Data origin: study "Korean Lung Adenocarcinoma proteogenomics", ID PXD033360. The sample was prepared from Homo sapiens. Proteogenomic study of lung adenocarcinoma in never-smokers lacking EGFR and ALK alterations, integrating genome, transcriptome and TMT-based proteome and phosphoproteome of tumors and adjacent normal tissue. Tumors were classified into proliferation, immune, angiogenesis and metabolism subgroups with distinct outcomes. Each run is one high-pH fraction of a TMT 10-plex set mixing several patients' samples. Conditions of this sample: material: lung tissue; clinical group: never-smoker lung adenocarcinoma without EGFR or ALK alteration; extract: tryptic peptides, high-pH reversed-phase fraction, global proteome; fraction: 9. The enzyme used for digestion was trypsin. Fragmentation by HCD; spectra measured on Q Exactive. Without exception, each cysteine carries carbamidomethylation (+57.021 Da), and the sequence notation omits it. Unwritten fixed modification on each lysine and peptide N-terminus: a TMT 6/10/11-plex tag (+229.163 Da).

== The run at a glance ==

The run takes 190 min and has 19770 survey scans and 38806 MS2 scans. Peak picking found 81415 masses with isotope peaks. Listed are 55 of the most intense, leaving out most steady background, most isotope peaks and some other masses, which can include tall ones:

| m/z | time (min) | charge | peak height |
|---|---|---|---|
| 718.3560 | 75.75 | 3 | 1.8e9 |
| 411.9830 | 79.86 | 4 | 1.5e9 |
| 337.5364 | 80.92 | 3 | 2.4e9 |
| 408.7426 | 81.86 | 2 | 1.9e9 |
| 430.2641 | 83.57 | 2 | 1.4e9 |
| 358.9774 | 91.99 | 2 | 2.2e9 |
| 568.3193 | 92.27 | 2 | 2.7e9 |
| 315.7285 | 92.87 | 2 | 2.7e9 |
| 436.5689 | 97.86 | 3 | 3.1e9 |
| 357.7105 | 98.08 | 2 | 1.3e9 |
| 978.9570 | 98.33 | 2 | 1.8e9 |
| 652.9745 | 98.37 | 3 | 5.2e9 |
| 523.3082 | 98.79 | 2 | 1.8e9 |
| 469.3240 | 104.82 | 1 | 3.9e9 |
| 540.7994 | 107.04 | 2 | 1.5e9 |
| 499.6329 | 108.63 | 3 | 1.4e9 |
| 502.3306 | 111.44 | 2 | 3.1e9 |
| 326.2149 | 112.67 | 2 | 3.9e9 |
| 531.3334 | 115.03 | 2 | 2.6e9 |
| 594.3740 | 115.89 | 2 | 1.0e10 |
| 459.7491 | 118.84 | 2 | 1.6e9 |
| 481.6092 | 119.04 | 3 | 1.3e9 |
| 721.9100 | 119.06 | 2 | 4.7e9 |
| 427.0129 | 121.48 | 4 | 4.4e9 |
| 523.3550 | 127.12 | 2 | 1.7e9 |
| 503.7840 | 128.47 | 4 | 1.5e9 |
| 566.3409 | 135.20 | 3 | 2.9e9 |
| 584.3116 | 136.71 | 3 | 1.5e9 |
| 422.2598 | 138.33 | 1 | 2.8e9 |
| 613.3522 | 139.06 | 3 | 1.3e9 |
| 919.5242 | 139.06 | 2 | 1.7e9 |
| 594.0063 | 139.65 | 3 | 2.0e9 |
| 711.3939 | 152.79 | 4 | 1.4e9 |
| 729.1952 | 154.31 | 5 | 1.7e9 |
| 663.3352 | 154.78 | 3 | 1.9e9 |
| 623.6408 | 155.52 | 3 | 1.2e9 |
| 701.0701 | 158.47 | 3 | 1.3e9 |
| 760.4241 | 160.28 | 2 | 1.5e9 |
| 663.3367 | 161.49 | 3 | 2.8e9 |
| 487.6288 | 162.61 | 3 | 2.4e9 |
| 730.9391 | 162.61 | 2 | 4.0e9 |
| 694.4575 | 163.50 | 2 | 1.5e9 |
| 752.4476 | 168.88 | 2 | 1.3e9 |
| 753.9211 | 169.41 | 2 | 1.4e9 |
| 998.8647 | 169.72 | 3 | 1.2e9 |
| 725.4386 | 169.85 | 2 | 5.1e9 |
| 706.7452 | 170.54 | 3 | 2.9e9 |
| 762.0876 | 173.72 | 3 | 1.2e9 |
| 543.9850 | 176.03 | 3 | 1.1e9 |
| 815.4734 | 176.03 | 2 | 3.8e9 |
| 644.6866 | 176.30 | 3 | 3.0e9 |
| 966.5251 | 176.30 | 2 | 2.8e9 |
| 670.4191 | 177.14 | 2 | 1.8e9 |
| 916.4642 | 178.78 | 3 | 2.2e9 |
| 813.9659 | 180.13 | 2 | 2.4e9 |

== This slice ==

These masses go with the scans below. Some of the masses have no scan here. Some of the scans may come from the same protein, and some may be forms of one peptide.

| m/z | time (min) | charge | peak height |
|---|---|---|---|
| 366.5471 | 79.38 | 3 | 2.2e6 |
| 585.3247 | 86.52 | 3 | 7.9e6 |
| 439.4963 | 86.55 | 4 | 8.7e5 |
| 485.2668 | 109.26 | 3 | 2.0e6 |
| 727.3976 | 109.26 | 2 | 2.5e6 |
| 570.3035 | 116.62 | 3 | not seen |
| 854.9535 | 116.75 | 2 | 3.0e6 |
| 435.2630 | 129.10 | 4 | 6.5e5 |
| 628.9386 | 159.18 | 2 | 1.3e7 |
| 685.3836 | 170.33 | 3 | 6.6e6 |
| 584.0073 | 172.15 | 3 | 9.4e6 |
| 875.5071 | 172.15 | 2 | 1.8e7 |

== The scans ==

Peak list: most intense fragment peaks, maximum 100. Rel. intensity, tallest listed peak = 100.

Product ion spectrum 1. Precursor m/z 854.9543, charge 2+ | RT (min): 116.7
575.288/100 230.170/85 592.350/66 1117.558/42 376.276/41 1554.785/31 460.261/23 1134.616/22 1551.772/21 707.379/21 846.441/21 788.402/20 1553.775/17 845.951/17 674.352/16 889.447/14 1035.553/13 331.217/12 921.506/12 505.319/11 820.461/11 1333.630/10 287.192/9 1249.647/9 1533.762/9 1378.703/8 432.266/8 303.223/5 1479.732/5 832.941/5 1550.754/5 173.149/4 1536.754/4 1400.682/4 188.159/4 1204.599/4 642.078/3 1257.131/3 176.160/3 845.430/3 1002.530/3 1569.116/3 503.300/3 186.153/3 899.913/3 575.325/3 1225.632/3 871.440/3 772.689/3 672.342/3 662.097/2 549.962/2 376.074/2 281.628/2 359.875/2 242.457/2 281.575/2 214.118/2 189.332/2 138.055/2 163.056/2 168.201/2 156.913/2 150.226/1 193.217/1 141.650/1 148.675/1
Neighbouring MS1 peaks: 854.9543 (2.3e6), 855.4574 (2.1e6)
Best match: TEDVNTLDSEK
Conf.: 0.99
From: Serine/threonine-protein phosphatase 6 regulatory ankyrin repeat subunit B (ANKRD44, Q8N8A2)
Peaks accounted for: 214.12 [VN internal], 230.17 [intact tag], 303.22 [a1], 331.22 [b1], 376.28 [y1], 432.27 [a2], 460.26 [b2], 505.32 [y2], 575.29 [b3], 575.33 [y3-NH3], 592.35 [y3], 674.35 [b4], 707.38 [y4], 788.40 [b5], 820.46 [y5], 845.95 [prec-H2O++], 846.44 [prec-NH3++], 871.44 [b6-H2O], 889.45 [b6], 921.51 [y6], 1002.53 [b7], 1035.55 [y7], 1117.56 [b8], 1134.62 [y8], 1204.60 [b9], 1249.65 [y9], 1333.63 [b10]

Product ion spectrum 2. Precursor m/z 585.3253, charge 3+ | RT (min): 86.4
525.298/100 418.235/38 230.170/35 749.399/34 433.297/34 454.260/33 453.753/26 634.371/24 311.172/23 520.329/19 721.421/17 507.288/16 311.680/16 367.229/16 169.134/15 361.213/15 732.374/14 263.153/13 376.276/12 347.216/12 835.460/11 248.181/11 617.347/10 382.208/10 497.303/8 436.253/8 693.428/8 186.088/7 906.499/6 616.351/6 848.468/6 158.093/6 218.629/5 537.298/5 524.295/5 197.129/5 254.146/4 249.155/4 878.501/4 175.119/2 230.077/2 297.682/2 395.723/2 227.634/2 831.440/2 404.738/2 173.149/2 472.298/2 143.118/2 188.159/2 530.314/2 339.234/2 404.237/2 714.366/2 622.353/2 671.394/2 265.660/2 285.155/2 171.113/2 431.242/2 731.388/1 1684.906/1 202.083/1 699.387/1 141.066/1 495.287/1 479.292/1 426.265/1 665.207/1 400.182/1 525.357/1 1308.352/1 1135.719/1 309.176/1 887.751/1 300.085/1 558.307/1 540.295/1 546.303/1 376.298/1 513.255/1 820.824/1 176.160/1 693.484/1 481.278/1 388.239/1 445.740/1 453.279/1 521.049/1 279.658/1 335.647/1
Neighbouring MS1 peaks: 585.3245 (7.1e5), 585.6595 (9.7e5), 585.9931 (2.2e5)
Best match: HSAPVNAVDNSGK
Conf.: 0.99
From: Serine/threonine-protein phosphatase 6 regulatory ankyrin repeat subunit B (ANKRD44, Q8N8A2)
Peaks accounted for: 143.12 [AV-CO internal], 158.09 [NA-CO internal], 169.13 [PV-CO internal], 171.11 [AV internal], 186.09 [NA internal], 197.13 [PV internal], 202.08 [NS internal], 218.63 [b2-H2O++], 227.63 [b2++], 230.08 [DN internal], 230.17 [intact tag], 254.15 [b3-H2O++], 263.15 [b3++], 285.16 [VNA internal], 309.18 [y4-NH3++], 311.17 [PVN internal], 311.68 [b4++], 339.23 [a1], 361.21 [b5++], 367.23 [b1], 376.28 [y1], 382.21 [APVN internal], 400.18 [NAVD internal], 418.24 [b6++], 426.27 [a2], 433.30 [y2], 436.25 [b2-H2O], 453.75 [b7++], 454.26 [b2], 481.28 [PVNAV internal], 497.30 [a3], 507.29 [b3-H2O], 520.33 [y3], 525.30 [b3], 617.35 [y4-NH3], 622.35 [b4], 634.37 [y4], 693.43 [a5], 721.42 [b5], 731.39 [y5-H2O], 732.37 [y5-NH3], 749.40 [y5], 831.44 [y6-NH3], 835.46 [b6], 848.47 [y6], 878.50 [a7], 906.50 [b7]

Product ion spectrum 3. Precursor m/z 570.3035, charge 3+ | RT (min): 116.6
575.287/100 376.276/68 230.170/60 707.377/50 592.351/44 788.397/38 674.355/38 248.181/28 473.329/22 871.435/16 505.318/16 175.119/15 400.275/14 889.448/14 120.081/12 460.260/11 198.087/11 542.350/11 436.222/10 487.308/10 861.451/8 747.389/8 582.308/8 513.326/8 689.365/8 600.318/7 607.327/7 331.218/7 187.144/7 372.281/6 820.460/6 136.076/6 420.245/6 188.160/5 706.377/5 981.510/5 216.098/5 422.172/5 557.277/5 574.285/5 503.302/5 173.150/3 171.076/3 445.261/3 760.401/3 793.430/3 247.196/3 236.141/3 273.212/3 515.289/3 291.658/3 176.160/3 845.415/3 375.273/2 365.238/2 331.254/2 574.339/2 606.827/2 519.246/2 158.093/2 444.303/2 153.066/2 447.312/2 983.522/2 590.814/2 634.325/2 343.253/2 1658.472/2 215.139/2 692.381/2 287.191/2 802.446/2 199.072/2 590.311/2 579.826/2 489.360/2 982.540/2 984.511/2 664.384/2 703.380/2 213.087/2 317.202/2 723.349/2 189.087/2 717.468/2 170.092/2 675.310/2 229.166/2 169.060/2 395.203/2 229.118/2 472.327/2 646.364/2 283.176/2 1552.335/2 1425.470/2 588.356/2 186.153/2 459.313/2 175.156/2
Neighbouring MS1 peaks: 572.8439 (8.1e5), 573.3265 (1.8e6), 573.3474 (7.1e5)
The same neutral mass as scan 1, at another charge and at about the same time. Shared peaks include scan 1's b4, b5, b6, y1, y2, y3, y4 and y5.
Best match: TEDVNTLDSEK
Conf.: 0.99
From: Serine/threonine-protein phosphatase 6 regulatory ankyrin repeat subunit B (ANKRD44, Q8N8A2)
Peaks accounted for: 187.14 [TL-CO internal], 198.09 [NT-H2O internal], 215.14 [TL internal], 216.10 [NT internal], 229.12 [LD internal], 230.17 [intact tag], 331.22 [b1], 376.28 [y1], 460.26 [b2], 487.31 [y2-H2O], 505.32 [y2], 557.28 [b3-H2O], 574.34 [y3-H2O], 575.29 [b3], 592.35 [y3], 646.36 [a4], 674.36 [b4], 689.37 [y4-H2O], 707.38 [y4], 760.40 [a5], 788.40 [b5], 802.45 [y5-H2O], 820.46 [y5], 861.45 [a6], 871.44 [b6-H2O], 889.45 [b6], 984.51 [b7-H2O]

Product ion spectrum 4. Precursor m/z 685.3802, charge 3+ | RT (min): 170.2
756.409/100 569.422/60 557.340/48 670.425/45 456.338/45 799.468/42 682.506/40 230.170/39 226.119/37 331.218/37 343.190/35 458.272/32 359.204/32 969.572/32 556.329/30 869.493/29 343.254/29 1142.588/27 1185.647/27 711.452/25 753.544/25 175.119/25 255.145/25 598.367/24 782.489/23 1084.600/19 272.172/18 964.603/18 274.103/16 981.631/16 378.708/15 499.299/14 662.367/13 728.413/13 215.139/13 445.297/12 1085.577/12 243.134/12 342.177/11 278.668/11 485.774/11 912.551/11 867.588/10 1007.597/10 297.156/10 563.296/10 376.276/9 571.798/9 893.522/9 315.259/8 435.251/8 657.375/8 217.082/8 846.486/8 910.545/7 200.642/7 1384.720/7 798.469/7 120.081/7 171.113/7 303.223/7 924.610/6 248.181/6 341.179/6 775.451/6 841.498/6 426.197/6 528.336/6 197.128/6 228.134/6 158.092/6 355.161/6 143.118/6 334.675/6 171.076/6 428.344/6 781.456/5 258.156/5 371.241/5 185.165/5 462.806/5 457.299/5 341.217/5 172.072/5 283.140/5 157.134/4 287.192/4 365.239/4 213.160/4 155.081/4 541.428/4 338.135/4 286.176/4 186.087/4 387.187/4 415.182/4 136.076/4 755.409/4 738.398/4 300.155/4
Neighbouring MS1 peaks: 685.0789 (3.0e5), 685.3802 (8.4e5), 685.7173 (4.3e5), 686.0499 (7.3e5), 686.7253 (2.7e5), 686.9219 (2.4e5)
Best match: TPQEAITDGLEIVVSPR
Conf.: 0.99
From: E3 ubiquitin-protein ligase RING2 (RNF2, Q99496)
Peaks accounted for: 143.12 [GL-CO internal], 158.09 [y1-NH3], 171.11 [GL internal], 175.12 [y1], 185.17 [IV-CO internal], 197.13 [IT-H2O internal], 213.16 [IV internal], 215.14 [IT internal], 217.08 [TD internal], 226.12 [PQ internal], 230.17 [intact tag], 243.13 [LE internal], 255.15 [y2-NH3], 272.17 [y2], 274.10 [TDG internal], 286.18 [AIT internal], 300.16 [GLE internal], 303.22 [a1], 331.22 [b1], 342.18 [y3-NH3], 355.16 [PQE internal], 359.20 [y3], 387.19 [ITDG internal], 415.18 [DGLE internal], 426.20 [PQEA internal], 458.27 [y4], 528.34 [a3], 556.33 [b3], 557.34 [y5], 670.43 [y6], 728.41 [a5], 738.40 [b5-H2O], 756.41 [b5], 781.46 [y7-H2O], 799.47 [y7], 841.50 [a6], 869.49 [b6], 912.55 [y8], 969.57 [y9], 1084.60 [y10], 1085.58 [b8], 1142.59 [b9], 1185.65 [y11], 1384.72 [b11]

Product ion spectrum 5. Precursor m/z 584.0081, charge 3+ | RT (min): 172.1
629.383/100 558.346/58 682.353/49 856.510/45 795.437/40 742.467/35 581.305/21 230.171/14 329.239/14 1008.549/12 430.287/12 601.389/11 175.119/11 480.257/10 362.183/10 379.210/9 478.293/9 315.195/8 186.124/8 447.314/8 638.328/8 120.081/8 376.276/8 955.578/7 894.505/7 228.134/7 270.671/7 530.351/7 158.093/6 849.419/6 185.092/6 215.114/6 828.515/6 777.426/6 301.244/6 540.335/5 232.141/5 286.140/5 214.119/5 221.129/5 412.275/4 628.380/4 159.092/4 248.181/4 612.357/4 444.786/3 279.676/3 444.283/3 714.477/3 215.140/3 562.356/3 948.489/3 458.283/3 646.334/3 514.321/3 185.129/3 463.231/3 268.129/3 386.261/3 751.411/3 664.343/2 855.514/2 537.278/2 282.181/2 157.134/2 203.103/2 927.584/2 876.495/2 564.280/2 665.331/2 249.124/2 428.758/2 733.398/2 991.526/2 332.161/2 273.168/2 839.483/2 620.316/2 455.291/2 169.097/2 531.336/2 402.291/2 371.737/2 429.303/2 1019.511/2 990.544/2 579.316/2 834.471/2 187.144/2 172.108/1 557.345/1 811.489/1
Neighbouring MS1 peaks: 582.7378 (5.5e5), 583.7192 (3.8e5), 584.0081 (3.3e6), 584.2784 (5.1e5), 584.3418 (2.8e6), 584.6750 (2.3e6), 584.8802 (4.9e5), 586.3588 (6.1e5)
Best match: VTQALNVLTTTFGR
Conf.: 0.99
From: Integrator complex assembly factor BRAT1 (BRAT1, Q6PJG6)
Peaks accounted for: 120.08 [F immonium], 157.13 [AL-CO internal], 158.09 [y1-NH3], 175.12 [y1], 185.09 [TT-H2O internal], 185.13 [AL internal], 186.12 [NV-CO internal], 187.14 [LT-CO internal], 203.10 [TT internal], 214.12 [NV internal], 215.11 [y2-NH3], 215.14 [LT internal], 221.13 [TF-CO internal], 228.13 [LN internal], 230.17 [intact tag], 232.14 [y2], 249.12 [TF internal], 301.24 [a1], 329.24 [b1], 362.18 [y3-NH3], 379.21 [y3], 402.29 [a2], 412.28 [b2-H2O], 430.29 [b2], 463.23 [y4-NH3], 480.26 [y4], 530.35 [a3], 540.34 [b3-H2O], 558.35 [b3], 564.28 [y5-NH3], 581.31 [y5], 601.39 [a4], 612.36 [b4-NH3], 629.38 [b4], 664.34 [y6-H2O], 665.33 [y6-NH3], 682.35 [y6], 742.47 [b5], 777.43 [y7-H2O], 795.44 [y7], 828.52 [a6], 839.48 [b6-NH3], 856.51 [b6], 876.50 [y8-H2O], 894.51 [y8], 927.58 [a7], 955.58 [b7], 990.54 [y9-H2O], 991.53 [y9-NH3], 1008.55 [y9]

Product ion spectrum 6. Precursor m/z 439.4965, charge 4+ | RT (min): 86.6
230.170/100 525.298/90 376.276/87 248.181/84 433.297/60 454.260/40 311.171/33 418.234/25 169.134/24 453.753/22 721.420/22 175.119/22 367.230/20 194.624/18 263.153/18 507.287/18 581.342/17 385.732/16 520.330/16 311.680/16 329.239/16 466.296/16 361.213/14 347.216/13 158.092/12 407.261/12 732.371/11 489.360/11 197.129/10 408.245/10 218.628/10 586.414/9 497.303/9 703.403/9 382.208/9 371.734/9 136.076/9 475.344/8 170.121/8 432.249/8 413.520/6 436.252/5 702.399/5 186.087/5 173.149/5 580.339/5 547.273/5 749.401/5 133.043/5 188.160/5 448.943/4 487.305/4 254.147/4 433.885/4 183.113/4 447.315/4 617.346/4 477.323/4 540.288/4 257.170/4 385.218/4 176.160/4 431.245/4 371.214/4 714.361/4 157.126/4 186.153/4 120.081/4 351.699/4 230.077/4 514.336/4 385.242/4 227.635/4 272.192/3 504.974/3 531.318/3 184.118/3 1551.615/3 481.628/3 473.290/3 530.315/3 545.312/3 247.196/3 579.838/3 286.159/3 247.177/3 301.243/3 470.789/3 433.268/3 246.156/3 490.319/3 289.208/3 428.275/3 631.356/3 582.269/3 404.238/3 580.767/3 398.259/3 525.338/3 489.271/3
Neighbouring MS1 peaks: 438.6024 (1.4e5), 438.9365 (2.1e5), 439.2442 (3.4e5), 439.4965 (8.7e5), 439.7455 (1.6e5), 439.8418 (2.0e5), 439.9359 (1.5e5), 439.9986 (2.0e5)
Best match: HSAPVNAVDNSGK at M+1
Conf.: 0.99
From: Serine/threonine-protein phosphatase 6 regulatory ankyrin repeat subunit B (ANKRD44, Q8N8A2)
Peaks accounted for: 158.09 [NA-CO internal], 169.13 [PV-CO internal], 184.12 [b1++], 186.09 [NA internal], 197.13 [PV internal], 218.63 [b2-H2O++], 227.64 [b2++], 230.08 [DN internal], 230.17 [intact tag], 254.15 [b3-H2O++], 263.15 [b3++], 311.17 [PVN internal], 311.68 [b4++], 361.21 [b5++], 367.23 [b1], 376.28 [y1], 382.21 [APVN internal], 418.23 [b6++], 433.30 [y2], 436.25 [b2-H2O], 453.75 [b7++], 454.26 [b2], 497.30 [a3], 507.29 [b3-H2O], 520.33 [y3], 525.30 [b3], 617.35 [y4-NH3], 703.40 [b5-H2O], 721.42 [b5], 732.37 [y5-NH3], 749.40 [y5]

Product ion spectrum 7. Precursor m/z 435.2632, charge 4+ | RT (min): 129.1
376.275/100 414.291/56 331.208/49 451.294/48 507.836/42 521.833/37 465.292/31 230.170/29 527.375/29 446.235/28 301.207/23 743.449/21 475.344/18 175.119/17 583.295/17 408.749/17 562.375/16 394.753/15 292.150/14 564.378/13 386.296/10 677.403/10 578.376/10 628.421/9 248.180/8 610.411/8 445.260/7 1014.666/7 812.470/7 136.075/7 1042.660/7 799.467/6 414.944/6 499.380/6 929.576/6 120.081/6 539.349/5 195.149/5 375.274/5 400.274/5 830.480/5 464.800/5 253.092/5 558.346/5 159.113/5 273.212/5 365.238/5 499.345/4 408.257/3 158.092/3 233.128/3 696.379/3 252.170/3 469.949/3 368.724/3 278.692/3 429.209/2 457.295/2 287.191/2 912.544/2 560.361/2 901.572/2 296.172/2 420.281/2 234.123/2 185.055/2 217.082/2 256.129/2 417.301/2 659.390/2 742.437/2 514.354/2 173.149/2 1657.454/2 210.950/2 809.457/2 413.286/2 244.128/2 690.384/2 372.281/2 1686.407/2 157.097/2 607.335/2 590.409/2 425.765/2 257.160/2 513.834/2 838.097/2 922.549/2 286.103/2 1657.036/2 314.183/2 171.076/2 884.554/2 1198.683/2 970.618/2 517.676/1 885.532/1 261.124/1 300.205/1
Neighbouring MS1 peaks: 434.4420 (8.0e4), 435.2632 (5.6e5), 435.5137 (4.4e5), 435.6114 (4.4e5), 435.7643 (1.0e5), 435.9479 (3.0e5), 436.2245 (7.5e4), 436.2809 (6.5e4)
Best match: GLRPYLLIHDGVR
Conf.: 0.99
From: Phospholysine phosphohistidine inorganic pyrophosphate phosphatase (LHPP, Q9H008)
Peaks accounted for: 136.08 [Y immonium], 158.09 [y1-NH3], 175.12 [y1], 230.17 [intact tag], 257.16 [y2-NH3], 278.69 [b3++], 287.19 [b1], 292.15 [y5++], 314.18 [y3-NH3], 331.21 [y3], 372.28 [a2], 400.27 [b2], 408.75 [b5++], 429.21 [y4-NH3], 446.24 [y4], 465.29 [b6++], 469.95 [b10+++], 521.83 [b7++], 539.35 [b3-NH3], 578.38 [b8++], 583.30 [y5], 696.38 [y6], 799.47 [b5-NH3], 809.46 [y7], 912.54 [b6-NH3], 922.55 [y8], 929.58 [b6], 1014.67 [a7], 1042.66 [b7]

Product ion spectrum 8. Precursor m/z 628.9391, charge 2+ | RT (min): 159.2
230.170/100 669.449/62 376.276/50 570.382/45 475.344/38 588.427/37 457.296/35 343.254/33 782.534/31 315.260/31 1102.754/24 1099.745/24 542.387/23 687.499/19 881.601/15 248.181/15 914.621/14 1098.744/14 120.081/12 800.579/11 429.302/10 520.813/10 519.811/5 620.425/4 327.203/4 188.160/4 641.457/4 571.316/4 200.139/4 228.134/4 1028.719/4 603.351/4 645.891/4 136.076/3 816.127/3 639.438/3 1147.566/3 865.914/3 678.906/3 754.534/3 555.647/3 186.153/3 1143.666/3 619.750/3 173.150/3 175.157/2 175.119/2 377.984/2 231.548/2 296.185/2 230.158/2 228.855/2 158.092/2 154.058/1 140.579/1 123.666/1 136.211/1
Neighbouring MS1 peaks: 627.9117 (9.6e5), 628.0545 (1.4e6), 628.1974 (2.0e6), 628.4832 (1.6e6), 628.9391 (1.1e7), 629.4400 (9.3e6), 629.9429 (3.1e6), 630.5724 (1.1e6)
Best match: LNLVIVK
Conf.: 0.99
From: Small ribosomal subunit protein eS6 (RPS6, P62753)
Peaks accounted for: 200.14 [NL-CO internal], 228.13 [NL internal], 230.17 [intact tag], 315.26 [a1], 327.20 [NLV internal], 343.25 [b1], 376.28 [y1], 429.30 [a2], 457.30 [b2], 475.34 [y2], 542.39 [a3], 570.38 [b3], 588.43 [y3], 620.43 [prec-NH3++], 641.46 [a4], 669.45 [b4], 687.50 [y4], 754.53 [a5], 782.53 [b5], 800.58 [y5], 881.60 [b6], 914.62 [y6]

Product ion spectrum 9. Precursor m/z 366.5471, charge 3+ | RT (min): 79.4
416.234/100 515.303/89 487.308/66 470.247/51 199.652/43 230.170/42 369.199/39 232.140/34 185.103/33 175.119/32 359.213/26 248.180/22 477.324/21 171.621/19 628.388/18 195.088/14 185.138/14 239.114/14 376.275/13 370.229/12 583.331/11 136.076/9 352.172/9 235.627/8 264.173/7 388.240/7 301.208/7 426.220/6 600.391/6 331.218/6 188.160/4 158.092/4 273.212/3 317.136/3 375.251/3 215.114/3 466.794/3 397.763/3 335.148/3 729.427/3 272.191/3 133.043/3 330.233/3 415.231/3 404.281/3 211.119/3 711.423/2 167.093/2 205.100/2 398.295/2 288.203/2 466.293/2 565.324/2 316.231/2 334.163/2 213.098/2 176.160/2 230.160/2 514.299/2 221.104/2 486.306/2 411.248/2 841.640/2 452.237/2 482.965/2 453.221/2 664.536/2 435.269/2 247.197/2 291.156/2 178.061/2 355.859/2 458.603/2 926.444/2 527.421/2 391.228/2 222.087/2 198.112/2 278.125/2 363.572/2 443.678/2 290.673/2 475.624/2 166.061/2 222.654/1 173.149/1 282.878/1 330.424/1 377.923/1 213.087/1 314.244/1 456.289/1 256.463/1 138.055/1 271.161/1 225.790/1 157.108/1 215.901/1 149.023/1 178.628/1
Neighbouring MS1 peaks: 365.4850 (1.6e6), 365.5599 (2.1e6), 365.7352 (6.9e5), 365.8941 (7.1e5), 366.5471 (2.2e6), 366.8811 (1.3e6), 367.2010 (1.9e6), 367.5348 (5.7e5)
Best match: Q[Deamidated]GVLTHGR
Conf.: 0.99
From: Small ribosomal subunit protein eS6 (RPS6, P62753)
Peaks accounted for: 157.11 [y1-H2O], 158.09 [y1-NH3], 167.09 [HG-CO internal], 175.12 [y1], 185.10 [y3++], 195.09 [HG internal], 211.12 [TH-CO internal], 215.11 [y2-NH3], 221.10 [TH-H2O internal], 230.17 [intact tag], 232.14 [y2], 235.63 [y4++], 239.11 [TH internal], 331.22 [a1], 352.17 [y3-NH3], 359.21 [b1], 369.20 [y3], 388.24 [a2], 416.23 [b2], 452.24 [y4-H2O], 453.22 [y4-NH3], 470.25 [y4], 487.31 [a3], 515.30 [b3], 565.32 [y5-H2O], 583.33 [y5], 600.39 [a4], 628.39 [b4], 711.42 [b5-H2O]

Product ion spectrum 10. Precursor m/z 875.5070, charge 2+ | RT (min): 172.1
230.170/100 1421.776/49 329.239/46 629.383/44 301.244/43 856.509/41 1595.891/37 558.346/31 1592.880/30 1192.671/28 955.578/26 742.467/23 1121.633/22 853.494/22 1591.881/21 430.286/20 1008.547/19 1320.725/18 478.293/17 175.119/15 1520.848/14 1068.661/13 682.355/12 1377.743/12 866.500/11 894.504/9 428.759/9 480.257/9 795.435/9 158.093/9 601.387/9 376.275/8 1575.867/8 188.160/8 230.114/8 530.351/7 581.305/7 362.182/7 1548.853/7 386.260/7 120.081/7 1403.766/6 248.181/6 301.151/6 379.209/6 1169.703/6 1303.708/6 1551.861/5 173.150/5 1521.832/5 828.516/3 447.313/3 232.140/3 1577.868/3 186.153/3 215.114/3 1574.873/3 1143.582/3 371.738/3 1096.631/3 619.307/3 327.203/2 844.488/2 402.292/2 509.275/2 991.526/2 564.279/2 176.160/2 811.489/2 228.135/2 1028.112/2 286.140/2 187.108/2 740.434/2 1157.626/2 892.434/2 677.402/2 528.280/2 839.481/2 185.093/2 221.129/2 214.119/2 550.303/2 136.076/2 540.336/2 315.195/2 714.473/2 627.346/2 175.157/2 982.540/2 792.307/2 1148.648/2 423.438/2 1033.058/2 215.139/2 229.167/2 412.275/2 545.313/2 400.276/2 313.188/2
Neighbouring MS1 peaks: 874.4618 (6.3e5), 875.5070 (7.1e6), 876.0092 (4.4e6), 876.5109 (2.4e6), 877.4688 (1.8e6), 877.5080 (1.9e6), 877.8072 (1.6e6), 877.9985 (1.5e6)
The same neutral mass as scan 5, in a different charge state and at about the same time. The peaks in common include that scan's y2, y3, y4, y5, y6, y7, y8 and y9.
Best match: VTQALNVLTTTFGR
Conf.: 0.99
From: Integrator complex assembly factor BRAT1 (BRAT1, Q6PJG6)
Peaks accounted for: 120.08 [F immonium], 158.09 [y1-NH3], 175.12 [y1], 214.12 [NV internal], 215.11 [y2-NH3], 215.14 [LT internal], 228.14 [LN internal], 230.11 [TQ internal], 230.17 [intact tag], 232.14 [y2], 301.15 [TQA internal], 301.24 [a1], 313.19 [QAL internal], 327.20 [LNV internal], 329.24 [b1], 362.18 [y3-NH3], 379.21 [y3], 402.29 [a2], 412.28 [b2-H2O], 430.29 [b2], 480.26 [y4], 530.35 [a3], 540.34 [b3-H2O], 558.35 [b3], 564.28 [y5-NH3], 581.31 [y5], 601.39 [a4], 629.38 [b4], 682.36 [y6], 714.47 [a5], 742.47 [b5], 795.44 [y7], 828.52 [a6], 839.48 [b6-NH3], 856.51 [b6], 866.50 [prec-H2O++], 894.50 [y8], 955.58 [b7], 991.53 [y9-NH3], 1008.55 [y9], 1068.66 [b8], 1121.63 [y10], 1169.70 [b9], 1192.67 [y11], 1303.71 [y12-NH3], 1320.73 [y12], 1403.77 [y13-H2O], 1421.78 [y13]

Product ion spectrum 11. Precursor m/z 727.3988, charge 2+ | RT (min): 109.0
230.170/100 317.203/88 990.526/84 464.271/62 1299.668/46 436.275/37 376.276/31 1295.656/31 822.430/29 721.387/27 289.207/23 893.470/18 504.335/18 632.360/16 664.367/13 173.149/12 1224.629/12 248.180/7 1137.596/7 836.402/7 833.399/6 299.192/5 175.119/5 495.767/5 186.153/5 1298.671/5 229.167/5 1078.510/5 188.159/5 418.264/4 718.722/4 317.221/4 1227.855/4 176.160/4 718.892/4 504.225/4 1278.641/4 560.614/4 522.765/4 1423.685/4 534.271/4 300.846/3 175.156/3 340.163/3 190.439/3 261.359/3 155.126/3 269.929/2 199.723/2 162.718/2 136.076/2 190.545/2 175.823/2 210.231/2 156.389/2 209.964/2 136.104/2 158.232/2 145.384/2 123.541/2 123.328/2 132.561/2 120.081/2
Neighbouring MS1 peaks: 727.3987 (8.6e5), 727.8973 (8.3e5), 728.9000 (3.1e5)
Best match: SFPATGCQK
Conf.: 0.99
From: Small ribosomal subunit protein eS6 (RPS6, P62753)
Peaks accounted for: 120.08 [F immonium], 230.17 [intact tag], 289.21 [a1], 317.20 [b1], 376.28 [y1], 436.28 [a2], 464.27 [b2], 495.77 [y7++], 504.34 [y2], 632.36 [b4], 664.37 [y3], 721.39 [y4], 822.43 [y5], 893.47 [y6], 990.53 [y7], 1078.51 [b8], 1137.60 [y8]

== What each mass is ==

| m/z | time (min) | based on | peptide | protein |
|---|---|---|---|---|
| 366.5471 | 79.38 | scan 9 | Q[Deamidated]GVLTHGR | RPS6 |
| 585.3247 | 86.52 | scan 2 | HSAPVNAVDNSGK | ANKRD44 |
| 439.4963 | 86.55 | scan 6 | HSAPVNAVDNSGK at M+1 | ANKRD44 |
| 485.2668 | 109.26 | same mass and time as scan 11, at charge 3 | SFPATGCQK | RPS6 |
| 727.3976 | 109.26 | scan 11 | SFPATGCQK | RPS6 |
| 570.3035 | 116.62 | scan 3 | TEDVNTLDSEK | ANKRD44 |
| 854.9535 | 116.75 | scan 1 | TEDVNTLDSEK | ANKRD44 |
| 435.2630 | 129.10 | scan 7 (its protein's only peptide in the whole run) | GLRPYLLIHDGVR | LHPP (rests on one peptide) |
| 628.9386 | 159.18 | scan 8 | LNLVIVK | RPS6 |
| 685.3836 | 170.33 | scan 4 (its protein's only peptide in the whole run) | TPQEAITDGLEIVVSPR | RNF2 (rests on one peptide) |
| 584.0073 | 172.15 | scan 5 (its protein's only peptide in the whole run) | VTQALNVLTTTFGR | BRAT1 (rests on one peptide) |
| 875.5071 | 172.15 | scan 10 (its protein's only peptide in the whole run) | VTQALNVLTTTFGR | BRAT1 (rests on one peptide) |

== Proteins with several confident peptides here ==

- Scans 1, 2, 3 and 6: 2 peptides of Serine/threonine-protein phosphatase 6 regulatory ankyrin repeat subunit B (ANKRD44, Q8N8A2). These scans cover residues 31-41 and 861-873 of its 993 residues.
- Scans 8, 9 and 11: 3 peptides of Small ribosomal subunit protein eS6 (RPS6, P62753). These scans cover residues 6-14, 65-72 and 109-115 of its 249 residues.